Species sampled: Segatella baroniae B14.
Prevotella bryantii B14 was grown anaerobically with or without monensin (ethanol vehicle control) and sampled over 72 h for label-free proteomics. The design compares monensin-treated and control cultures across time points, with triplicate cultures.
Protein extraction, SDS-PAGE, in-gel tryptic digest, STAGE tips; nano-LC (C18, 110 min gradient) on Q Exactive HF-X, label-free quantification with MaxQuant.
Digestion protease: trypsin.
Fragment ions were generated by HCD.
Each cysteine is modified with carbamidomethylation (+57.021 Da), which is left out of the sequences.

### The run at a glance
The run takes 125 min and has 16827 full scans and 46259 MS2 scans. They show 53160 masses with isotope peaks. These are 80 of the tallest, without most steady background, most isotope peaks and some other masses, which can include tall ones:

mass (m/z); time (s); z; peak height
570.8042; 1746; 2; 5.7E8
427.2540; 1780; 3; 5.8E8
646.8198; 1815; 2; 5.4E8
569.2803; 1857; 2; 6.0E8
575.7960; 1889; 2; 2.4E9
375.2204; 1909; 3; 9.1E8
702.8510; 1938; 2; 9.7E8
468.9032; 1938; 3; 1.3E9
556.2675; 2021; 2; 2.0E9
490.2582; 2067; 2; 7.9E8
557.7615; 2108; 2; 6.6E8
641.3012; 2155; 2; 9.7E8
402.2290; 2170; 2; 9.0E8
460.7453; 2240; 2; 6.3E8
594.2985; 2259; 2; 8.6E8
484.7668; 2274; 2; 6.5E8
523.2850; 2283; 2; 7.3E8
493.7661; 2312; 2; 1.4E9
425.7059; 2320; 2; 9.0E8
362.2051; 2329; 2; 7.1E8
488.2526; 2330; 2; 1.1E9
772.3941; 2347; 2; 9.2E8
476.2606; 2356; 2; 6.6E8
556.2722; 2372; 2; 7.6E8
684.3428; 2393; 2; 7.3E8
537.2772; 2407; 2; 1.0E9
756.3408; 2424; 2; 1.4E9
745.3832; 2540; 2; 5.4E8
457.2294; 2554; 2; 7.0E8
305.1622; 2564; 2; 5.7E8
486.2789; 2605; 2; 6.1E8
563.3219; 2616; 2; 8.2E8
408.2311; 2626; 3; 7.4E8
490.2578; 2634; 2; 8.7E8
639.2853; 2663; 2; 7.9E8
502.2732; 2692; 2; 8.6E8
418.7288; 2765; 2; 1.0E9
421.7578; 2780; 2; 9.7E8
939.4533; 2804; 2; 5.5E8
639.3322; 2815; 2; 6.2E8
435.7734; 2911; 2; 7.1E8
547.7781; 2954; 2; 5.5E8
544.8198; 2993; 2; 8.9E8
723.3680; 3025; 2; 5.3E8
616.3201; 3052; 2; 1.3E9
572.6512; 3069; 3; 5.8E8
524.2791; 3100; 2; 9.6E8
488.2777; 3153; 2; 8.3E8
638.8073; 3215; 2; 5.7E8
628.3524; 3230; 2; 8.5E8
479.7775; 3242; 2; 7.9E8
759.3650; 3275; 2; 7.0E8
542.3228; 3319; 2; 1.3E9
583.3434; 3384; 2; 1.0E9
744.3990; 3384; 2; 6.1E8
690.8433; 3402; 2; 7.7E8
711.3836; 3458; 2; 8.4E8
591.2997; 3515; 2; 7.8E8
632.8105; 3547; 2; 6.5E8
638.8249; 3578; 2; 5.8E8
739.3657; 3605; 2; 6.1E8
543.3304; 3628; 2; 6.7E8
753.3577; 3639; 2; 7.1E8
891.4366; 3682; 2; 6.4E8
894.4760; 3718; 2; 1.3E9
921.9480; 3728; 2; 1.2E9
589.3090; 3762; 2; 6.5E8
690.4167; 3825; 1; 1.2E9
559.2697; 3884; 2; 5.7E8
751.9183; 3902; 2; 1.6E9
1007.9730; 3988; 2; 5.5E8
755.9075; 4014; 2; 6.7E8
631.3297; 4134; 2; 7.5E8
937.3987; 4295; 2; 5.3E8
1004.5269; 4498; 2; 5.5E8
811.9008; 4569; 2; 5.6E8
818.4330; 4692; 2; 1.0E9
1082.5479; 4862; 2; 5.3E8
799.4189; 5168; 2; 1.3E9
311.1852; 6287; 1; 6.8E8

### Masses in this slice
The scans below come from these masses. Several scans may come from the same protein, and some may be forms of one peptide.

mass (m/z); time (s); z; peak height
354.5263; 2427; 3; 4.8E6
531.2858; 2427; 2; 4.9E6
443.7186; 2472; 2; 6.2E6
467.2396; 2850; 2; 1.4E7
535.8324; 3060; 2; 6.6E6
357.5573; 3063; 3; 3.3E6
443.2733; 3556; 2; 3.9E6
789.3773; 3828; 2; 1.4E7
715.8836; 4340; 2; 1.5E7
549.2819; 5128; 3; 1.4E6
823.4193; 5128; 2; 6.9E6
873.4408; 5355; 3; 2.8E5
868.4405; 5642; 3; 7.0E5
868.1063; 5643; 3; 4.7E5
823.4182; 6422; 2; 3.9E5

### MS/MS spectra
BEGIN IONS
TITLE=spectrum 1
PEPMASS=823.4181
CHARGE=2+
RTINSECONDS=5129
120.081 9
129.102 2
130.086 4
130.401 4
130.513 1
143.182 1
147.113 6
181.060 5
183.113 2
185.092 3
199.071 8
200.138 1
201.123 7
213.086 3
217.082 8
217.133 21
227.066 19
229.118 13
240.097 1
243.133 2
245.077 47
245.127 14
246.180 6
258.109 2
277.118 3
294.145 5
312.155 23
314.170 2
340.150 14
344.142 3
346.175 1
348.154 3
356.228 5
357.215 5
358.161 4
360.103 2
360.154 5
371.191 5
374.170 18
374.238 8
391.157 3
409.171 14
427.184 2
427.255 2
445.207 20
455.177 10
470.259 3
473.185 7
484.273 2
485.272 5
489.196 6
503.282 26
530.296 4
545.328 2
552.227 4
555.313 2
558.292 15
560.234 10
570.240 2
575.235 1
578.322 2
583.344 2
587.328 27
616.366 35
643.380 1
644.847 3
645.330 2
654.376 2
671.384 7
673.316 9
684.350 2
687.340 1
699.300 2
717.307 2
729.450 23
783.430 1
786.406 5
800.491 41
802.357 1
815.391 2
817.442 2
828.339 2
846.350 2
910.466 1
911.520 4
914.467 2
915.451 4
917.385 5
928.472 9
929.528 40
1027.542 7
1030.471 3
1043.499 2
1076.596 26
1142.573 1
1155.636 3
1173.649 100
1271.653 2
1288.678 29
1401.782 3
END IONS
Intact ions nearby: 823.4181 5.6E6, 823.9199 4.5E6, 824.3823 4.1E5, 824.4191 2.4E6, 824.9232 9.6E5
Peptide: EDIDPFEAIIEQVK (very high, 99%)
Protein: Pyruvate, phosphate dikinase (ppdK, D8DWY7, Segatella baroniae)
Peak labels: immonium F = 120.081, y1-18 = 129.102, y1-17 = 130.086, y1 = 147.113, internal DP-28 = 185.092, internal DI-28 = 201.123, internal DP = 213.086, a2 = 217.082, internal PF-28 = 217.133, b2-18 = 227.066, internal DI = 229.118, internal EQ-18 = 240.097, internal IE = 243.133, b2 = 245.077, internal PF = 245.127, y2 = 246.180, internal EQ = 258.109, internal FE = 277.118, internal EAI = 314.170, b3-18 = 340.150, internal DID = 344.142, internal FEA = 348.154, y3-18 = 356.228, y3-17 = 357.215, b3 = 358.161, internal DPF = 360.154, internal IEQ = 371.191, internal PFE = 374.170, y3 = 374.238, internal EAII = 427.255, internal PFEA = 445.207, b4-18 = 455.177, internal IEQV = 470.259, b4 = 473.185, internal IIEQ = 484.273, y4-18 = 485.272, internal DPFE = 489.196, y4 = 503.282, b5-18 = 552.227, internal PFEAI = 558.292, b5 = 570.240, y10-18^2 = 578.322, y10^2 = 587.328, y5 = 616.366, y11^2 = 644.847, b6-18 = 699.300, b6 = 717.307, y6 = 729.450, y7 = 800.491, b7-18 = 828.339, b7 = 846.350, y8-18 = 911.520, b8 = 917.385, y8 = 929.528, b9 = 1030.471, y9 = 1076.596, y10-18 = 1155.636, y10 = 1173.649, y11-17 = 1271.653, y11 = 1288.678

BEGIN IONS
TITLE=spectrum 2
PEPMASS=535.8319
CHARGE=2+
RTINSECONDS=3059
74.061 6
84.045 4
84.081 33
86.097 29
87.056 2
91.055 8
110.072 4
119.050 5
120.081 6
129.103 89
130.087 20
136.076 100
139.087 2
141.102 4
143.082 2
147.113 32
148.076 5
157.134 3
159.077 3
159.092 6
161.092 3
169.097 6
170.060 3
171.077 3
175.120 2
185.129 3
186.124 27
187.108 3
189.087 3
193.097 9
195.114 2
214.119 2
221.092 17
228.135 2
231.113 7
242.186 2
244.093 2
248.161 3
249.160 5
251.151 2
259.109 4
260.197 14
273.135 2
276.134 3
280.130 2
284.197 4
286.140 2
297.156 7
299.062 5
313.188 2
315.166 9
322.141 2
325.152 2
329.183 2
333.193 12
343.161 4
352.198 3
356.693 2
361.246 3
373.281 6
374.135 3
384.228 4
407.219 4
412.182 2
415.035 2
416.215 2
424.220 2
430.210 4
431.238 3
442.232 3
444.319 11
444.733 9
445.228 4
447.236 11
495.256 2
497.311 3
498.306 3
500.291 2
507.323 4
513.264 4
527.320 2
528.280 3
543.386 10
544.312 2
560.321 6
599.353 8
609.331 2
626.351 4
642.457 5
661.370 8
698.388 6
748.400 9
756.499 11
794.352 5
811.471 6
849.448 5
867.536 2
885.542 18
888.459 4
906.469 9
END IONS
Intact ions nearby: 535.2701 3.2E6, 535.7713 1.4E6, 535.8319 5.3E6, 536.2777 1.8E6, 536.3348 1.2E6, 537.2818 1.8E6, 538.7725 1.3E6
Peptide: GKENVVALLK (very high, 99%)
Protein: Pyruvate, phosphate dikinase (ppdK, D8DWY7, Segatella baroniae)
Peak labels: immonium E-18 = 84.045, immonium K-17 = 84.081, immonium L/I = 86.097, immonium N = 87.056, y1-18 = 129.103, y1-17 = 130.087, y1 = 147.113, b2-17 = 169.097, b2 = 186.124, y2-18 = 242.186, y2 = 260.197, internal VAL = 284.197, b3-18 = 297.156, internal NVV = 313.188, b3 = 315.166, internal ENV-18 = 325.152, internal ENV = 343.161, y3 = 373.281, internal NVVA = 384.228, b4-17 = 412.182, internal ENVV = 442.232, y4 = 444.319, y9^2 = 507.323, precursor-17^2 = 527.320, b5 = 528.280, y5 = 543.386, b6-18 = 609.331, y6 = 642.457, b7 = 698.388, y7 = 756.499, b8 = 811.471, y8-18 = 867.536, y8 = 885.542
Probable second peptide in the scan: YGTSTLNWK/2 at m/z 535.27, with b2 = 221.092, b3 = 322.141, y2 = 333.193, y3 = 447.236, y4 = 560.321, y5 = 661.370, y6 = 748.400, y7 = 849.448, y8 = 906.469

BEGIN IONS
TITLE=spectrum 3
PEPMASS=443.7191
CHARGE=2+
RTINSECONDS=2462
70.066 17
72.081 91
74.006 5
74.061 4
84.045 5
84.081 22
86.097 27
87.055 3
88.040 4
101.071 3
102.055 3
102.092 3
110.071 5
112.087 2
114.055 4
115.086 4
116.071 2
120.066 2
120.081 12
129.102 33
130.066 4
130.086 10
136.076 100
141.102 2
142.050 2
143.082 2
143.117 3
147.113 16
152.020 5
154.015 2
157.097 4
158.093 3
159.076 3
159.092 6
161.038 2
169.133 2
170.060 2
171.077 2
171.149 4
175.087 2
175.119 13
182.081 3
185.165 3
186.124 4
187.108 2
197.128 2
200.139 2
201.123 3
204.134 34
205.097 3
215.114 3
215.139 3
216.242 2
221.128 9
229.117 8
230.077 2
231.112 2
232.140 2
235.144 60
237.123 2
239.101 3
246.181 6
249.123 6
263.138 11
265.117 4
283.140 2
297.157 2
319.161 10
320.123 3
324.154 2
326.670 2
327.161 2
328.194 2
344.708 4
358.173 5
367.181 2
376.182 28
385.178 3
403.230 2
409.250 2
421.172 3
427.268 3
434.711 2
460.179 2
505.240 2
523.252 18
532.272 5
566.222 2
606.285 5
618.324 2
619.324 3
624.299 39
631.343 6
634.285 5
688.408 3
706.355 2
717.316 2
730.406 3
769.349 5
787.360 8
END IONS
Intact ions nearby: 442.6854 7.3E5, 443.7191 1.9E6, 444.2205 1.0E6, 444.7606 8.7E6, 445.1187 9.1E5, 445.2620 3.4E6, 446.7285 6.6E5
Peptide: VYTFGN[Deamidated]GK (very high, 99%)
Protein: Pyruvate, phosphate dikinase (ppdK, D8DWY7, Segatella baroniae)
Peak labels: immonium V = 72.081, immonium T = 74.061, immonium K-17 = 84.081, immonium F = 120.081, y1-18 = 129.102, y1-17 = 130.086, immonium Y = 136.076, y1 = 147.113, y2-18 = 186.124, y2-17 = 187.108, y2 = 204.134, internal FG = 205.097, internal TF-28 = 221.128, internal GN[Deamidated]G = 230.077, internal TF-18 = 231.112, a2 = 235.144, internal YT-28 = 237.123, internal TF = 249.123, b2 = 263.138, internal YT = 265.117, y3 = 319.161, internal FGN[Deamidated] = 320.123, y4-18 = 358.173, y4 = 376.182, y7-18^2 = 385.178, internal TFGN[Deamidated] = 421.172, precursor-18^2 = 434.711, y5 = 523.252, y6-18 = 606.285, y6 = 624.299, y7-18 = 769.349, y7 = 787.360

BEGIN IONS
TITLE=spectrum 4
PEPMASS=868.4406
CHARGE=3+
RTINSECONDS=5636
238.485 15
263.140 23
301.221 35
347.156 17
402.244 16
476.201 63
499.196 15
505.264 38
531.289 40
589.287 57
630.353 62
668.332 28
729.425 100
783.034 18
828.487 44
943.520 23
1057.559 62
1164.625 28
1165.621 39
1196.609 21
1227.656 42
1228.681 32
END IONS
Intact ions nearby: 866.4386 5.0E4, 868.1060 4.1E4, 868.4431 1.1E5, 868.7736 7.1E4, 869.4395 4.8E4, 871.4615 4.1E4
Peptide: ASMPGMMDTILNLGLNDVVVEGVAR as its M+1 isotope (high, 90%)
Protein: Pyruvate, phosphate dikinase (ppdK, D8DWY7, Segatella baroniae)
Peak labels: y4 = 402.244, y5 = 531.289, y6 = 630.353, y7 = 729.425, y8 = 828.487, y9 = 943.520, y10 = 1057.559, y12 = 1227.656

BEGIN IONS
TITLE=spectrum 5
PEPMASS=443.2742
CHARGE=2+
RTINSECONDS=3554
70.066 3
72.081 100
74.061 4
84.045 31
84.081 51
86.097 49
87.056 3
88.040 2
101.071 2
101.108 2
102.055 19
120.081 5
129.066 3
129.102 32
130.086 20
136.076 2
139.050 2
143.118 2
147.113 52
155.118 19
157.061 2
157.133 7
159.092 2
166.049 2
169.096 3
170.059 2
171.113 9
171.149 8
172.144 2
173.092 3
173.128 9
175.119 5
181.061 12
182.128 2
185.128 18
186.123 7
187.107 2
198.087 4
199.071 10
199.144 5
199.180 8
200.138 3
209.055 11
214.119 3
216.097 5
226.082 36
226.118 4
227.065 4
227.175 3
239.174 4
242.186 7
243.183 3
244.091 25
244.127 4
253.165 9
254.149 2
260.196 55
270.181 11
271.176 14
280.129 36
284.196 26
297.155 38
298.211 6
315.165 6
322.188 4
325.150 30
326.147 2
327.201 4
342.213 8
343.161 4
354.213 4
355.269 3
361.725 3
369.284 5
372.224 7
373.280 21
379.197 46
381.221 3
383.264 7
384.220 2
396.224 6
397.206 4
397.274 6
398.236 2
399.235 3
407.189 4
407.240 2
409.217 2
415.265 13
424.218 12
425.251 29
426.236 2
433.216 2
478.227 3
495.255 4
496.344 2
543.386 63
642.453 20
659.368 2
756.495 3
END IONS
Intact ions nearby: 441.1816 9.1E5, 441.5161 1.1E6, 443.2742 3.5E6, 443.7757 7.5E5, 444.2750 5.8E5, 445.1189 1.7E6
Against scan 2, this peptide measures about 185.12 Da lighter. Recurring here: scan 2's y1, y2, y3, y5, y6 and y7. Shifted by that mass: that scan's b5 to 343.161 (b3 here).
Peptide: ENVVALLK (very high, 99%)
Protein: Pyruvate, phosphate dikinase (ppdK, D8DWY7, Segatella baroniae)
Peak labels: immonium V = 72.081, immonium E-18 = 84.045, immonium K-17 = 84.081, immonium L/I = 86.097, immonium N = 87.056, immonium K = 101.108, a1 = 102.055, y1-18 = 129.102, y1-17 = 130.086, internal VA-28 = 143.118, y1 = 147.113, internal AL-28 = 157.133, internal VA = 171.113, internal VV-28 = 171.149, internal AL = 185.128, internal NV-28 = 186.123, internal VV = 199.144, internal LL-28 = 199.180, internal NV = 214.119, a2 = 216.097, b2-18 = 226.082, b2-17 = 227.065, internal LL = 227.175, y2-18 = 242.186, b2 = 244.091, y2 = 260.196, internal VVA = 270.181, internal VAL = 284.196, internal ALL = 298.211, a3 = 315.165, b3-18 = 325.150, b3 = 343.161, y3-18 = 355.269, y3 = 373.280, internal VVAL = 383.264, internal NVVA = 384.220, b4-18 = 424.218, b5-18 = 495.255, y5 = 543.386, y6 = 642.453, y7 = 756.495

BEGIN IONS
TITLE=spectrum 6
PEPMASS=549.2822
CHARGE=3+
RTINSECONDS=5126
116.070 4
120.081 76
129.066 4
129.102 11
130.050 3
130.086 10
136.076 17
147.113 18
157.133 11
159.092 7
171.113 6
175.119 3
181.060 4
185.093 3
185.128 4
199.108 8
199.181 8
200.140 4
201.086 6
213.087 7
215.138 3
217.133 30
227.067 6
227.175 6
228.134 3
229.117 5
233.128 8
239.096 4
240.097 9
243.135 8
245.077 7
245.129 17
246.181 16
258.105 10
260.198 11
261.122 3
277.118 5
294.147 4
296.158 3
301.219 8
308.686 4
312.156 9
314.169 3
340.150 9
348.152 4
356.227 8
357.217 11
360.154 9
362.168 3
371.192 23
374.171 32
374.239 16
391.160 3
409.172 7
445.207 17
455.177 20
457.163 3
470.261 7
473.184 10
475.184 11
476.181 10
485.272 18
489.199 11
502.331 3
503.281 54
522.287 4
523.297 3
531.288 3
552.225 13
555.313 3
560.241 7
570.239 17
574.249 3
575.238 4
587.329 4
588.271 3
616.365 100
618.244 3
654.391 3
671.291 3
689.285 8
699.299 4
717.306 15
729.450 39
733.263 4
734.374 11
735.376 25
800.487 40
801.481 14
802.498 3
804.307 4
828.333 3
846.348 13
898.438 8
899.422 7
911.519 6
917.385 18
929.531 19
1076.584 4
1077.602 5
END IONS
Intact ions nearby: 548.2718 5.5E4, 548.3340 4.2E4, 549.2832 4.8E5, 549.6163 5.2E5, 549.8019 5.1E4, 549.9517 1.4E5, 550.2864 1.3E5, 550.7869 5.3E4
Same neutral mass as scan 1, at another charge and at about the same time. The peaks in common include that scan's y2, y3, y4, y5, y6, y7, y8 and y10^2.
Peptide: EDIDPFEAIIEQVK (very high, 99%)
Protein: Pyruvate, phosphate dikinase (ppdK, D8DWY7, Segatella baroniae)
Peak labels: immonium F = 120.081, y1-18 = 129.102, y1-17 = 130.086, y1 = 147.113, internal AI-28 = 157.133, internal DP-28 = 185.093, internal AI = 185.128, internal II-28 = 199.181, internal QV-28 = 200.140, internal EA = 201.086, internal DP = 213.087, internal IE-28 = 215.138, internal PF-28 = 217.133, b2-18 = 227.067, internal II = 227.175, internal QV = 228.134, internal DI = 229.117, internal IE = 243.135, b2 = 245.077, internal PF = 245.129, y2 = 246.181, internal FE = 277.118, internal EAI-18 = 296.158, y5^2 = 308.686, internal EAI = 314.169, b3-18 = 340.150, internal FEA = 348.152, y6-18^2 = 356.227, y3-17 = 357.217, internal DPF = 360.154, internal IEQ = 371.192, internal PFE = 374.171, y3 = 374.239, internal PFEA = 445.207, b4-18 = 455.177, internal IEQV = 470.261, b4 = 473.184, y4-18 = 485.272, internal DPFE = 489.199, y4 = 503.281, b5-18 = 552.225, b5 = 570.239, y10^2 = 587.329, y5 = 616.365, b6-18 = 699.299, b6 = 717.306, y6 = 729.450, y7 = 800.487, b7-18 = 828.333, b7 = 846.348, y8-18 = 911.519, b8 = 917.385, y8 = 929.531

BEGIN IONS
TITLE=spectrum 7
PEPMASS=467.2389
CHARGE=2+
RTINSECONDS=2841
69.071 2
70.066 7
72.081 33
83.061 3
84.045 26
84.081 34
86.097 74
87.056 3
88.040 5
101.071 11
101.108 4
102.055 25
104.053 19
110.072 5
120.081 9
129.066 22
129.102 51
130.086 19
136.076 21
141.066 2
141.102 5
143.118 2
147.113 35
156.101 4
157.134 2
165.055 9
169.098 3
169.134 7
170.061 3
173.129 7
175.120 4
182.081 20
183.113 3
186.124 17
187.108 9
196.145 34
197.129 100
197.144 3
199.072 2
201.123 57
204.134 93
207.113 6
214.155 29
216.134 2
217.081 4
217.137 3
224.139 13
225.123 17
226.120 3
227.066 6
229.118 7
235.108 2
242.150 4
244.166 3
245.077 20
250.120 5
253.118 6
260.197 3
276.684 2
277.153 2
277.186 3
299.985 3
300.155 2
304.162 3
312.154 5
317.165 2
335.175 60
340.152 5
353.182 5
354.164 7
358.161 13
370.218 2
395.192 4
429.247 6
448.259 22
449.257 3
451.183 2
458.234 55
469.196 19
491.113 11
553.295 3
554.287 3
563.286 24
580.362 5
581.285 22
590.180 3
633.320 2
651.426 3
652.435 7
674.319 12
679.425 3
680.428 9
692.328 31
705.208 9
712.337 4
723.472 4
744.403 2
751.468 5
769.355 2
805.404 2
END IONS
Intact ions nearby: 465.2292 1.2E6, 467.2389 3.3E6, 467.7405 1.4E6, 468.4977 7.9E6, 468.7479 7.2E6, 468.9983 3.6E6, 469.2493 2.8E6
Peptide: QIEDIMGK (very high, 99%)
Protein: Pyruvate, phosphate dikinase (ppdK, D8DWY7, Segatella baroniae)
Peak labels: immonium E-18 = 84.045, immonium K-17 = 84.081, immonium L/I = 86.097, immonium D = 88.040, a1 = 101.071, immonium K = 101.108, immonium E = 102.055, immonium M = 104.053, y1-18 = 129.102, y1-17 = 130.086, y1 = 147.113, y2-18 = 186.124, y2-17 = 187.108, internal DI-28 = 201.123, y2 = 204.134, a2 = 214.155, internal ED-28 = 217.081, b2-18 = 224.139, b2-17 = 225.123, internal ED-18 = 227.066, internal DI = 229.118, b2 = 242.150, internal ED = 245.077, y3-18 = 317.165, y3 = 335.175, internal IED-18 = 340.152, b3-18 = 353.182, b3-17 = 354.164, internal IED = 358.161, y4 = 448.259, precursor-18^2 = 458.234, b4-17 = 469.196, y5 = 563.286, y6-18 = 674.319, y6 = 692.328, b6-18 = 712.337, b7-18 = 769.355

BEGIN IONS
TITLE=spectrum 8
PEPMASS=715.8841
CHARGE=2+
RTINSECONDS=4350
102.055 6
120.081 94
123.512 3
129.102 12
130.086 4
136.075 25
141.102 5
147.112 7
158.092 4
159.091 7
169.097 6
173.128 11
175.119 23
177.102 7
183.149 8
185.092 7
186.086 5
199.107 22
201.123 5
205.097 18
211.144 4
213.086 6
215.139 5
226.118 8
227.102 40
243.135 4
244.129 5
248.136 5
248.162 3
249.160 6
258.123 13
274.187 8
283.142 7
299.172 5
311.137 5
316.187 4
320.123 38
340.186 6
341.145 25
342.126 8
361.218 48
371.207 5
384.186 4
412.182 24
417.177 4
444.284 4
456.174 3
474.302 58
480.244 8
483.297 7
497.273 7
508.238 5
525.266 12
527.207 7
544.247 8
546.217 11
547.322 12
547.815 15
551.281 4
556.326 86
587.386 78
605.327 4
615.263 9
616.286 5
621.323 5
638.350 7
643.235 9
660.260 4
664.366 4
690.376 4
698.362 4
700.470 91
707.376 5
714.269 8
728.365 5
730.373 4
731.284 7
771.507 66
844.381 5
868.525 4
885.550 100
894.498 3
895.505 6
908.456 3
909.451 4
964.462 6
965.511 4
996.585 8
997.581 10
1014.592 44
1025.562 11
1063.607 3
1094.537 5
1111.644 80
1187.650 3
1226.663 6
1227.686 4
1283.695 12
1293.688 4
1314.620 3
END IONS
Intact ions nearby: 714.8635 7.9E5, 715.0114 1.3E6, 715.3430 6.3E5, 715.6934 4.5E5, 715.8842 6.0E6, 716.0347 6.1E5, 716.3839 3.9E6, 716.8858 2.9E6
Peptide: FGDPENALLLSVR (very high, 99%)
Protein: Pyruvate, phosphate dikinase (ppdK, D8DWY7, Segatella baroniae)
Peak labels: immonium E = 102.055, immonium F = 120.081, y1-17 = 158.092, internal LS-28 = 173.128, y1 = 175.119, a2 = 177.102, internal DP-28 = 185.092, internal NA = 186.086, internal PE-28 = 199.107, internal LS = 201.123, b2 = 205.097, internal DP = 213.086, internal PE = 227.102, y2 = 274.187, internal NAL = 299.172, b3 = 320.123, internal PEN = 341.145, internal DPE = 342.126, y3 = 361.218, internal PENA = 412.182, b4 = 417.177, internal DPEN = 456.174, y4 = 474.302, internal PENAL = 525.266, b5 = 546.217, y10-18^2 = 547.322, y10-17^2 = 547.815, y10^2 = 556.326, y5 = 587.386, y11-17^2 = 605.327, internal PENALL = 638.350, b6-17 = 643.235, b6 = 660.260, y6 = 700.470, precursor-17^2 = 707.376, b7-17 = 714.269, y7 = 771.507, b8 = 844.381, y8-17 = 868.525, y8 = 885.550, y9-18 = 996.585, y9 = 1014.592, y10 = 1111.644, y11 = 1226.663, y12 = 1283.695

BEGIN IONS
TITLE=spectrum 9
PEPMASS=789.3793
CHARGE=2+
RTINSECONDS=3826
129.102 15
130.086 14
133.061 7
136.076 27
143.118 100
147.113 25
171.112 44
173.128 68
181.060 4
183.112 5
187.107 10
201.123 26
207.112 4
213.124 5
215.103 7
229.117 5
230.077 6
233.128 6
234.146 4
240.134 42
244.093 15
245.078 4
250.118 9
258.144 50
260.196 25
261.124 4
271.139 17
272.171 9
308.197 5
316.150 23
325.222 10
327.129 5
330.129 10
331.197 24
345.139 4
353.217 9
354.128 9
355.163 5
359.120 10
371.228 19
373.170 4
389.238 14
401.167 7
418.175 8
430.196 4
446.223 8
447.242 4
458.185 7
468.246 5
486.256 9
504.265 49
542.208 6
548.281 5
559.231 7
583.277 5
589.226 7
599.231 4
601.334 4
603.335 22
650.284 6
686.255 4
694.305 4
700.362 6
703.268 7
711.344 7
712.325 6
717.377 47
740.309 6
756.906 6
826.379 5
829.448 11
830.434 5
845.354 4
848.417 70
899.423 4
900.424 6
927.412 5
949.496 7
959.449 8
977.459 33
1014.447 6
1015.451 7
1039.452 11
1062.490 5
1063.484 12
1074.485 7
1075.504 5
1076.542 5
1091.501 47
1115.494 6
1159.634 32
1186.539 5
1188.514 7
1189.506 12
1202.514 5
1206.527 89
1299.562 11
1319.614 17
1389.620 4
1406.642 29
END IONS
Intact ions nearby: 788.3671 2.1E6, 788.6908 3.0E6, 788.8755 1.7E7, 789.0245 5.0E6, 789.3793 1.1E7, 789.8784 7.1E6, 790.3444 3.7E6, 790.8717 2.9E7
Peptide: GISLDNEMNVDELK as its M+1 isotope (very high, 99%)
Protein: Pyruvate, phosphate dikinase (ppdK, D8DWY7, Segatella baroniae)
Peak labels: y1-18 = 129.102, y1-17 = 130.086, a2 = 143.118, y1 = 147.113, b2 = 171.112, internal IS-28 = 173.128, internal IS-18 = 183.112, internal VD-28 = 187.107, internal IS = 201.123, internal VD = 215.103, internal LD = 229.117, internal DN = 230.077, b3-18 = 240.134, internal NE = 244.093, internal DE = 245.078, b3 = 258.144, y2 = 260.196, internal SLD = 316.150, b4-18 = 353.217, internal DNE = 359.120, b4 = 371.228, y3 = 389.238, internal NVDE = 458.185, b5-18 = 468.246, b5 = 486.256, y4 = 504.265, b6-17 = 583.277, y5 = 603.335, y6 = 717.377, y7 = 848.417, y8-18 = 959.449, y8 = 977.459, y9 = 1091.501, b11 = 1188.514, y10-17 = 1189.506, y10 = 1206.527, y11 = 1319.614, y12-17 = 1389.620, y12 = 1406.642

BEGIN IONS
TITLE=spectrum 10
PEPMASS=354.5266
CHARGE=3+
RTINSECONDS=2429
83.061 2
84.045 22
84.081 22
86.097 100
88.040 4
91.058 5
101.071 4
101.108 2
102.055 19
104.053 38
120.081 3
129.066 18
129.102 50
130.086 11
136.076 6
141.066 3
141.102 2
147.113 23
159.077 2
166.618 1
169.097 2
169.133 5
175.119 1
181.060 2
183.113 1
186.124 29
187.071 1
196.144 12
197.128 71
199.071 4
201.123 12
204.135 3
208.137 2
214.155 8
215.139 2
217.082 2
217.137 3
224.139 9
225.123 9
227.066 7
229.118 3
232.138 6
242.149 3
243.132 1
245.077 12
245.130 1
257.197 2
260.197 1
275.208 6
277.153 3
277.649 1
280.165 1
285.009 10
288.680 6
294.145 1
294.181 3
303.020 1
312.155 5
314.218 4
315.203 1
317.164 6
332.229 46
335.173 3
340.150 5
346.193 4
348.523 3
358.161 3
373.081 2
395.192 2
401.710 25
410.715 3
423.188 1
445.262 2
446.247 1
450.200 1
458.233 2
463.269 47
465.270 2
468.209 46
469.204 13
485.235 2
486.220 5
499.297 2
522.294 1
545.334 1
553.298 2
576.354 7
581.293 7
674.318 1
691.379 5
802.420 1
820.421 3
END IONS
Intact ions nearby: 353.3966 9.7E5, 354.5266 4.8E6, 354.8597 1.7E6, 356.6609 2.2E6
Compared with scan 7, this peptide measures about 128.09 Da heavier. The peaks in common include that scan's b2 and y1. Shifted by that mass: that scan's y2 to 332.229 (y3 here), y3 to 463.269 (y4 here), y4 to 576.354 (y5 here), y5 to 691.379 (y6 here), y6 to 820.421 (y7 here).
Peptide: QIEDIMGKK (very high, 99%)
Protein: Pyruvate, phosphate dikinase (ppdK, D8DWY7, Segatella baroniae)
Peak labels: immonium E-18 = 84.045, immonium K-17 = 84.081, immonium L/I = 86.097, immonium D = 88.040, a1 = 101.071, immonium K = 101.108, immonium E = 102.055, immonium M = 104.053, y1-18 = 129.102, y1-17 = 130.086, y1 = 147.113, y3^2 = 166.618, internal GK = 186.124, internal DI-28 = 201.123, a2 = 214.155, internal IE-28 = 215.139, internal ED-28 = 217.082, internal IM-28 = 217.137, b2-18 = 224.139, b2-17 = 225.123, internal ED-18 = 227.066, internal DI = 229.118, y4^2 = 232.138, b2 = 242.149, internal IE = 243.132, internal ED = 245.077, internal IM = 245.130, y2-18 = 257.197, y2 = 275.208, y5-17^2 = 280.165, y5^2 = 288.680, y3-18 = 314.218, y3-17 = 315.203, internal MGK = 317.164, y3 = 332.229, internal IED-18 = 340.150, y6^2 = 346.193, precursor-18^3 = 348.523, internal IED = 358.161, y7-18^2 = 401.710, y7^2 = 410.715, y4-18 = 445.262, y4-17 = 446.247, b8^2 = 458.233, y4 = 463.269, b4-18 = 468.209, b4 = 486.220, y5 = 576.354, b5-18 = 581.293, y6 = 691.379, y7-18 = 802.420, y7 = 820.421

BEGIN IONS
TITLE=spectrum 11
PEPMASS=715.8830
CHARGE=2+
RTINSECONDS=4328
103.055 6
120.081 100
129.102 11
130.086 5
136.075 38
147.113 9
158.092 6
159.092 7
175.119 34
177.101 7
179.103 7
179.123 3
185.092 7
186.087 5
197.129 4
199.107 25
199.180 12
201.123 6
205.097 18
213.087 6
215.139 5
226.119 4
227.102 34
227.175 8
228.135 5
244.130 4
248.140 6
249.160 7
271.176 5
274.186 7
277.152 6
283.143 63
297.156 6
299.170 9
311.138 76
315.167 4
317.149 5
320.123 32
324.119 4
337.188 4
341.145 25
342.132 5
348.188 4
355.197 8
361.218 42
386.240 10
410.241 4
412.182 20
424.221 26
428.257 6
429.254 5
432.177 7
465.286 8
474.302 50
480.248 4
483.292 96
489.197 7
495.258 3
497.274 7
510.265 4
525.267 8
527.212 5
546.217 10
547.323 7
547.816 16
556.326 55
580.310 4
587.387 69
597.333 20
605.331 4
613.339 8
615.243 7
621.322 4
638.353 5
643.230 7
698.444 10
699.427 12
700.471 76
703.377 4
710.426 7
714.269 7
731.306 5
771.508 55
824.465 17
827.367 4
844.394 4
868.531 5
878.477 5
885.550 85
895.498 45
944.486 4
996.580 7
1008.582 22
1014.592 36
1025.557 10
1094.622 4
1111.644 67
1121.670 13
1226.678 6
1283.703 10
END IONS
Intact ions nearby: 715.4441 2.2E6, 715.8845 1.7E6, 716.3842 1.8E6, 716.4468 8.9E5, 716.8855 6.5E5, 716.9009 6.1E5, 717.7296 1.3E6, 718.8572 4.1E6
The same precursor as scan 8 and at about the same time. Recurring here: that scan's y6, y7, y8, y9, y10, y10^2, y11 and y12.
Peptide: FGDPENALLLSVR (very high, 99%)
Protein: Pyruvate, phosphate dikinase (ppdK, D8DWY7, Segatella baroniae)
Peak labels: immonium F = 120.081, y1-17 = 158.092, y1 = 175.119, a2 = 177.101, internal DP-28 = 185.092, internal NA = 186.087, internal PE-28 = 199.107, internal LL-28 = 199.180, internal LS = 201.123, b2 = 205.097, internal DP = 213.087, internal PE = 227.102, internal LL = 227.175, y2 = 274.186, internal NAL = 299.170, b3 = 320.123, internal PEN = 341.145, y3 = 361.218, internal PENA = 412.182, y4 = 474.302, internal PENAL = 525.267, b5 = 546.217, y10-18^2 = 547.323, y10-17^2 = 547.816, y10^2 = 556.326, y5 = 587.387, y11-17^2 = 605.331, internal PENALL = 638.353, b6-17 = 643.230, y6 = 700.471, b7-17 = 714.269, y7 = 771.508, y8-17 = 868.531, y8 = 885.550, y9-18 = 996.580, y9 = 1014.592, y10-17 = 1094.622, y10 = 1111.644, y11 = 1226.678, y12 = 1283.703
Probable second peptide in the scan: FYLIANLNPPAAK/2 at m/z 716.40, with y1 = 147.113, b2 = 311.138, y4 = 386.240, b3 = 424.221, y5 = 483.292, y6 = 597.333, y8 = 824.465, y9 = 895.498, y10 = 1008.582, y11 = 1121.670

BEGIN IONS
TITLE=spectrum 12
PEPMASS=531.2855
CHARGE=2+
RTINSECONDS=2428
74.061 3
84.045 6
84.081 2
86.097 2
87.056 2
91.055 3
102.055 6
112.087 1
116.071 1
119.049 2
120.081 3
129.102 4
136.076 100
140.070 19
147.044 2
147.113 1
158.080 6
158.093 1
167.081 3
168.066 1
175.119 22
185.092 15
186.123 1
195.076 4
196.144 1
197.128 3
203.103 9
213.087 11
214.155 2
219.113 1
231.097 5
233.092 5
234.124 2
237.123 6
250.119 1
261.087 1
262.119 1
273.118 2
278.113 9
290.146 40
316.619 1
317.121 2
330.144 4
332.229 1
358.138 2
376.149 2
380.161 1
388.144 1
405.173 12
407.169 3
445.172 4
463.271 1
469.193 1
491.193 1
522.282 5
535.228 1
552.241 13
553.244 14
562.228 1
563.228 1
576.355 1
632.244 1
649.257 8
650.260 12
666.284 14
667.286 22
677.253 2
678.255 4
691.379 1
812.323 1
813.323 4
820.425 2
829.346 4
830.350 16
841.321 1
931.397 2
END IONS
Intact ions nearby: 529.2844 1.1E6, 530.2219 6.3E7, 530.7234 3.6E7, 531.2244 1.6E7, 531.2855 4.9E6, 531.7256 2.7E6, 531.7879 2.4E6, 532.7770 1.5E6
The same neutral mass as scan 10, at another charge and at about the same time. Recurring here: scan 10's y1, y3, y4, y5, y6 and y7.
Peptide: QIEDIMGKK (high, 90%)
Protein: Pyruvate, phosphate dikinase (ppdK, D8DWY7, Segatella baroniae)
Peak labels: immonium E-18 = 84.045, immonium K-17 = 84.081, immonium L/I = 86.097, immonium E = 102.055, y1-18 = 129.102, y1 = 147.113, a2 = 214.155, y3 = 332.229, y4 = 463.271, b4-17 = 469.193, precursor-18^2 = 522.282, y5 = 576.355, y6 = 691.379, y7 = 820.425
Probable second peptide in the scan: ETYNFDDR/2 at m/z 530.22, with y1 = 175.119, b2 = 231.097, y2 = 290.146, y3 = 405.173, y4 = 552.241, y5 = 666.284, y6 = 829.346

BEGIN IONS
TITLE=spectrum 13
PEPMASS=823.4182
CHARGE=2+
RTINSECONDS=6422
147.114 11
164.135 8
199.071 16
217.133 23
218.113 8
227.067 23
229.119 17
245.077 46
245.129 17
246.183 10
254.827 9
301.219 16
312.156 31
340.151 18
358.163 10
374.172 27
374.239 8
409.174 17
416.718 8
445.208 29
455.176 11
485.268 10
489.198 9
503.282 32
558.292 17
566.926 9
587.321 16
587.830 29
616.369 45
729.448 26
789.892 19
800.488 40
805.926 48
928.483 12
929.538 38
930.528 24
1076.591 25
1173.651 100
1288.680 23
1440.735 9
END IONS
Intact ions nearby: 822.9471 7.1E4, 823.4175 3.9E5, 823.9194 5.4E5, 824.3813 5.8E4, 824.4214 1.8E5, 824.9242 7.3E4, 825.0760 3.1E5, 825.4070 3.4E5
Same precursor as scan 1, but 22 min later. Shared peaks include scan 1's y5, y6, y7, y8, y9, y10, y10^2 and y11.
Peptide: EDIDPFEAIIEQVK (very high, 99%)
Protein: Pyruvate, phosphate dikinase (ppdK, D8DWY7, Segatella baroniae)
Peak labels: y1 = 147.114, internal PF-28 = 217.133, b2-18 = 227.067, internal DI = 229.119, b2 = 245.077, internal PF = 245.129, y2 = 246.183, b3-18 = 340.151, b3 = 358.163, internal PFE = 374.172, y3 = 374.239, internal PFEA = 445.208, b4-18 = 455.176, y4-18 = 485.268, internal DPFE = 489.198, y4 = 503.282, internal PFEAI = 558.292, y10^2 = 587.321, y5 = 616.369, y6 = 729.448, y7 = 800.488, y8 = 929.538, y9 = 1076.591, y10 = 1173.651, y11 = 1288.680

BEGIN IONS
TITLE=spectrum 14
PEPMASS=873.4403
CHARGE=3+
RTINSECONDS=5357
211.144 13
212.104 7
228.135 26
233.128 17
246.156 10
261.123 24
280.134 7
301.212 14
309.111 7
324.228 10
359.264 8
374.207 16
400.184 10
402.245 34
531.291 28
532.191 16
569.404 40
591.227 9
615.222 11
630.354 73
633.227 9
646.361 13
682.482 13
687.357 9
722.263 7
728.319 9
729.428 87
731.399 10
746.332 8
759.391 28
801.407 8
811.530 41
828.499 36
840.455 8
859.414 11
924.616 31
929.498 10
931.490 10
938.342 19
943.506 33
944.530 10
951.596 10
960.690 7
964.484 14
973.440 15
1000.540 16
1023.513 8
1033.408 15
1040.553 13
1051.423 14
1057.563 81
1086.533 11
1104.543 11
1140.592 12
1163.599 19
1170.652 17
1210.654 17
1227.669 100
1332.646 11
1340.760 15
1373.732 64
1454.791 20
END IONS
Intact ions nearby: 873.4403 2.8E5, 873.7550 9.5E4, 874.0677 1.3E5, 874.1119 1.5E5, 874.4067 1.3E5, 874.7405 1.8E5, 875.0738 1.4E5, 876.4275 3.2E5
Peptide: ASMPGM[Oxidation]MDTILNLGLNDVVVEGVAR (low, 55%) or ASM[Oxidation]PGMMDTILNLGLNDVVVEGVAR (very low, 35%) or ASMPGMM[Oxidation]DTILNLGLNDVVVEGVAR (very low, 5%)
The fragments leave the site open.
Protein: Pyruvate, phosphate dikinase (ppdK, D8DWY7, Segatella baroniae)
Peak labels (best match): internal LN = 228.135, y2 = 246.156, internal GLND = 400.184, y4 = 402.245, y5 = 531.291, b6 = 591.227, y6 = 630.354, b7 = 722.263, y7 = 729.428, y8 = 828.499, b9 = 938.342, y9 = 943.506, b10-18 = 1033.408, y10-17 = 1040.553, b10 = 1051.423, y10 = 1057.563, y11 = 1170.652, y12-17 = 1210.654, y12 = 1227.669, y13 = 1340.760, y14 = 1454.791

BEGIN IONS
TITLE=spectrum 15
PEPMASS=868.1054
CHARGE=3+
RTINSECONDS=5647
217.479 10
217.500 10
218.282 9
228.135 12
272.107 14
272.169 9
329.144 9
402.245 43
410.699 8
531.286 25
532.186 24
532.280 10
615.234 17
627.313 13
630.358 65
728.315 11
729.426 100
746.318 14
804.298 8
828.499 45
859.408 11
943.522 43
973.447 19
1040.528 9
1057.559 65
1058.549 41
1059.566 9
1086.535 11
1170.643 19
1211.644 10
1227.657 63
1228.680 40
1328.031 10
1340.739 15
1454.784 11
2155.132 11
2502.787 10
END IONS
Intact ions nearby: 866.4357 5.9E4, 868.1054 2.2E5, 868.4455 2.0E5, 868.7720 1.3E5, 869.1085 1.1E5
Peptide: ASMPGMMDTILNLGLNDVVVEGVAR (high, 90%)
Protein: Pyruvate, phosphate dikinase (ppdK, D8DWY7, Segatella baroniae)
Peak labels: internal LN = 228.135, b3-18 = 272.107, internal NDV = 329.144, y4 = 402.245, y5 = 531.286, internal PGMMD = 532.186, y6 = 630.358, y7 = 729.426, y8 = 828.499, y9 = 943.522, y10-17 = 1040.528, y10 = 1057.559, y11 = 1170.643, y12 = 1227.657, y13 = 1340.739, y14 = 1454.784

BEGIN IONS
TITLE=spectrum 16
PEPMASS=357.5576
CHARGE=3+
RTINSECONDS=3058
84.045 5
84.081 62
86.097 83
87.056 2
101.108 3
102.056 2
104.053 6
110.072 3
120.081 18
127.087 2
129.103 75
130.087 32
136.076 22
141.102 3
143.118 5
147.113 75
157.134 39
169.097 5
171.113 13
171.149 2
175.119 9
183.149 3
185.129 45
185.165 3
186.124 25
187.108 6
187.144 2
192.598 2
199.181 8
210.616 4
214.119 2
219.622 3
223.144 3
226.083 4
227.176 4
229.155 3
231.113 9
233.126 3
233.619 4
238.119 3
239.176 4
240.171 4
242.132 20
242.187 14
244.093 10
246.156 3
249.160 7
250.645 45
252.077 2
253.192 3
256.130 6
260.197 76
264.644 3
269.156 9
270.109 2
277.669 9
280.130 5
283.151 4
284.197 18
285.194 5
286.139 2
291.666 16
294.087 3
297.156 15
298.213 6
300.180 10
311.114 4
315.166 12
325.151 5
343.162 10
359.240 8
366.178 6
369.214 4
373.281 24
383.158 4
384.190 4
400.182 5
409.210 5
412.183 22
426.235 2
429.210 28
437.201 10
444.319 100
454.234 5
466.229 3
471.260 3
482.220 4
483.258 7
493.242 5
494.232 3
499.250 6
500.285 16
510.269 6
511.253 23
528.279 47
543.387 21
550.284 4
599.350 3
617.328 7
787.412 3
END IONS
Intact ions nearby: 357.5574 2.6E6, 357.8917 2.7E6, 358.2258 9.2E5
The same neutral mass as scan 2, at another charge and at about the same time. Shared peaks include scan 2's b2, b3, b5, y1, y2, y3, y4 and y5.
Peptide: GKENVVALLK (very high, 99%)
Protein: Pyruvate, phosphate dikinase (ppdK, D8DWY7, Segatella baroniae)
Peak labels: immonium E-18 = 84.045, immonium K-17 = 84.081, immonium L/I = 86.097, immonium N = 87.056, immonium K = 101.108, immonium E = 102.056, y1-18 = 129.103, y1-17 = 130.087, internal VA-28 = 143.118, y1 = 147.113, internal AL-28 = 157.134, b2-17 = 169.097, internal VA = 171.113, internal AL = 185.129, b2 = 186.124, y3^2 = 187.144, internal LL-28 = 199.181, internal NV = 214.119, internal EN-18 = 226.083, internal LL = 227.176, y2-18 = 242.187, internal EN = 244.093, b5-17^2 = 256.130, y2 = 260.197, b5^2 = 264.644, internal VAL = 284.197, b3-18 = 297.156, internal ALL = 298.213, b3 = 315.166, internal ENV-18 = 325.151, internal ENV = 343.162, y3 = 373.281, b4-17 = 412.183, b4 = 429.210, y4 = 444.319, internal KENV = 471.260, a5 = 500.285, b5-18 = 510.269, b5-17 = 511.253, b5 = 528.279, y5 = 543.387

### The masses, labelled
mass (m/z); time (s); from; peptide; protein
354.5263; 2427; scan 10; QIEDIMGKK; ppdK
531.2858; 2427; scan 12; QIEDIMGKK; ppdK
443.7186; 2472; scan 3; VYTFGN[Deamidated]GK; ppdK
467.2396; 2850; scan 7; QIEDIMGK; ppdK
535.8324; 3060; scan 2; GKENVVALLK; ppdK
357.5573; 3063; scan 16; GKENVVALLK; ppdK
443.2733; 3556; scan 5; ENVVALLK; ppdK
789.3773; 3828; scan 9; GISLDNEMNVDELK as its M+1 isotope; ppdK
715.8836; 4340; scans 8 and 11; FGDPENALLLSVR; ppdK
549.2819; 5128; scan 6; EDIDPFEAIIEQVK; ppdK
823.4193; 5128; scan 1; EDIDPFEAIIEQVK; ppdK
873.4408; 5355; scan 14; ASMPGM[Oxidation]MDTILNLGLNDVVVEGVAR (site uncertain); ppdK
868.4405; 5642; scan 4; ASMPGMMDTILNLGLNDVVVEGVAR as its M+1 isotope; ppdK
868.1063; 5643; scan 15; ASMPGMMDTILNLGLNDVVVEGVAR; ppdK
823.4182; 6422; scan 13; EDIDPFEAIIEQVK; ppdK

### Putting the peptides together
- Scans 1, 2, 3, 4, 5, 6, 7, 8, 9, 10, 11, 12, 13, 14, 15 and 16: 9 peptides of Pyruvate, phosphate dikinase (ppdK, D8DWY7, Segatella baroniae). These scans cover residues 6-13, 59-68, 77-98, 103-127, 159-172 and 176-189 of its 906 residues.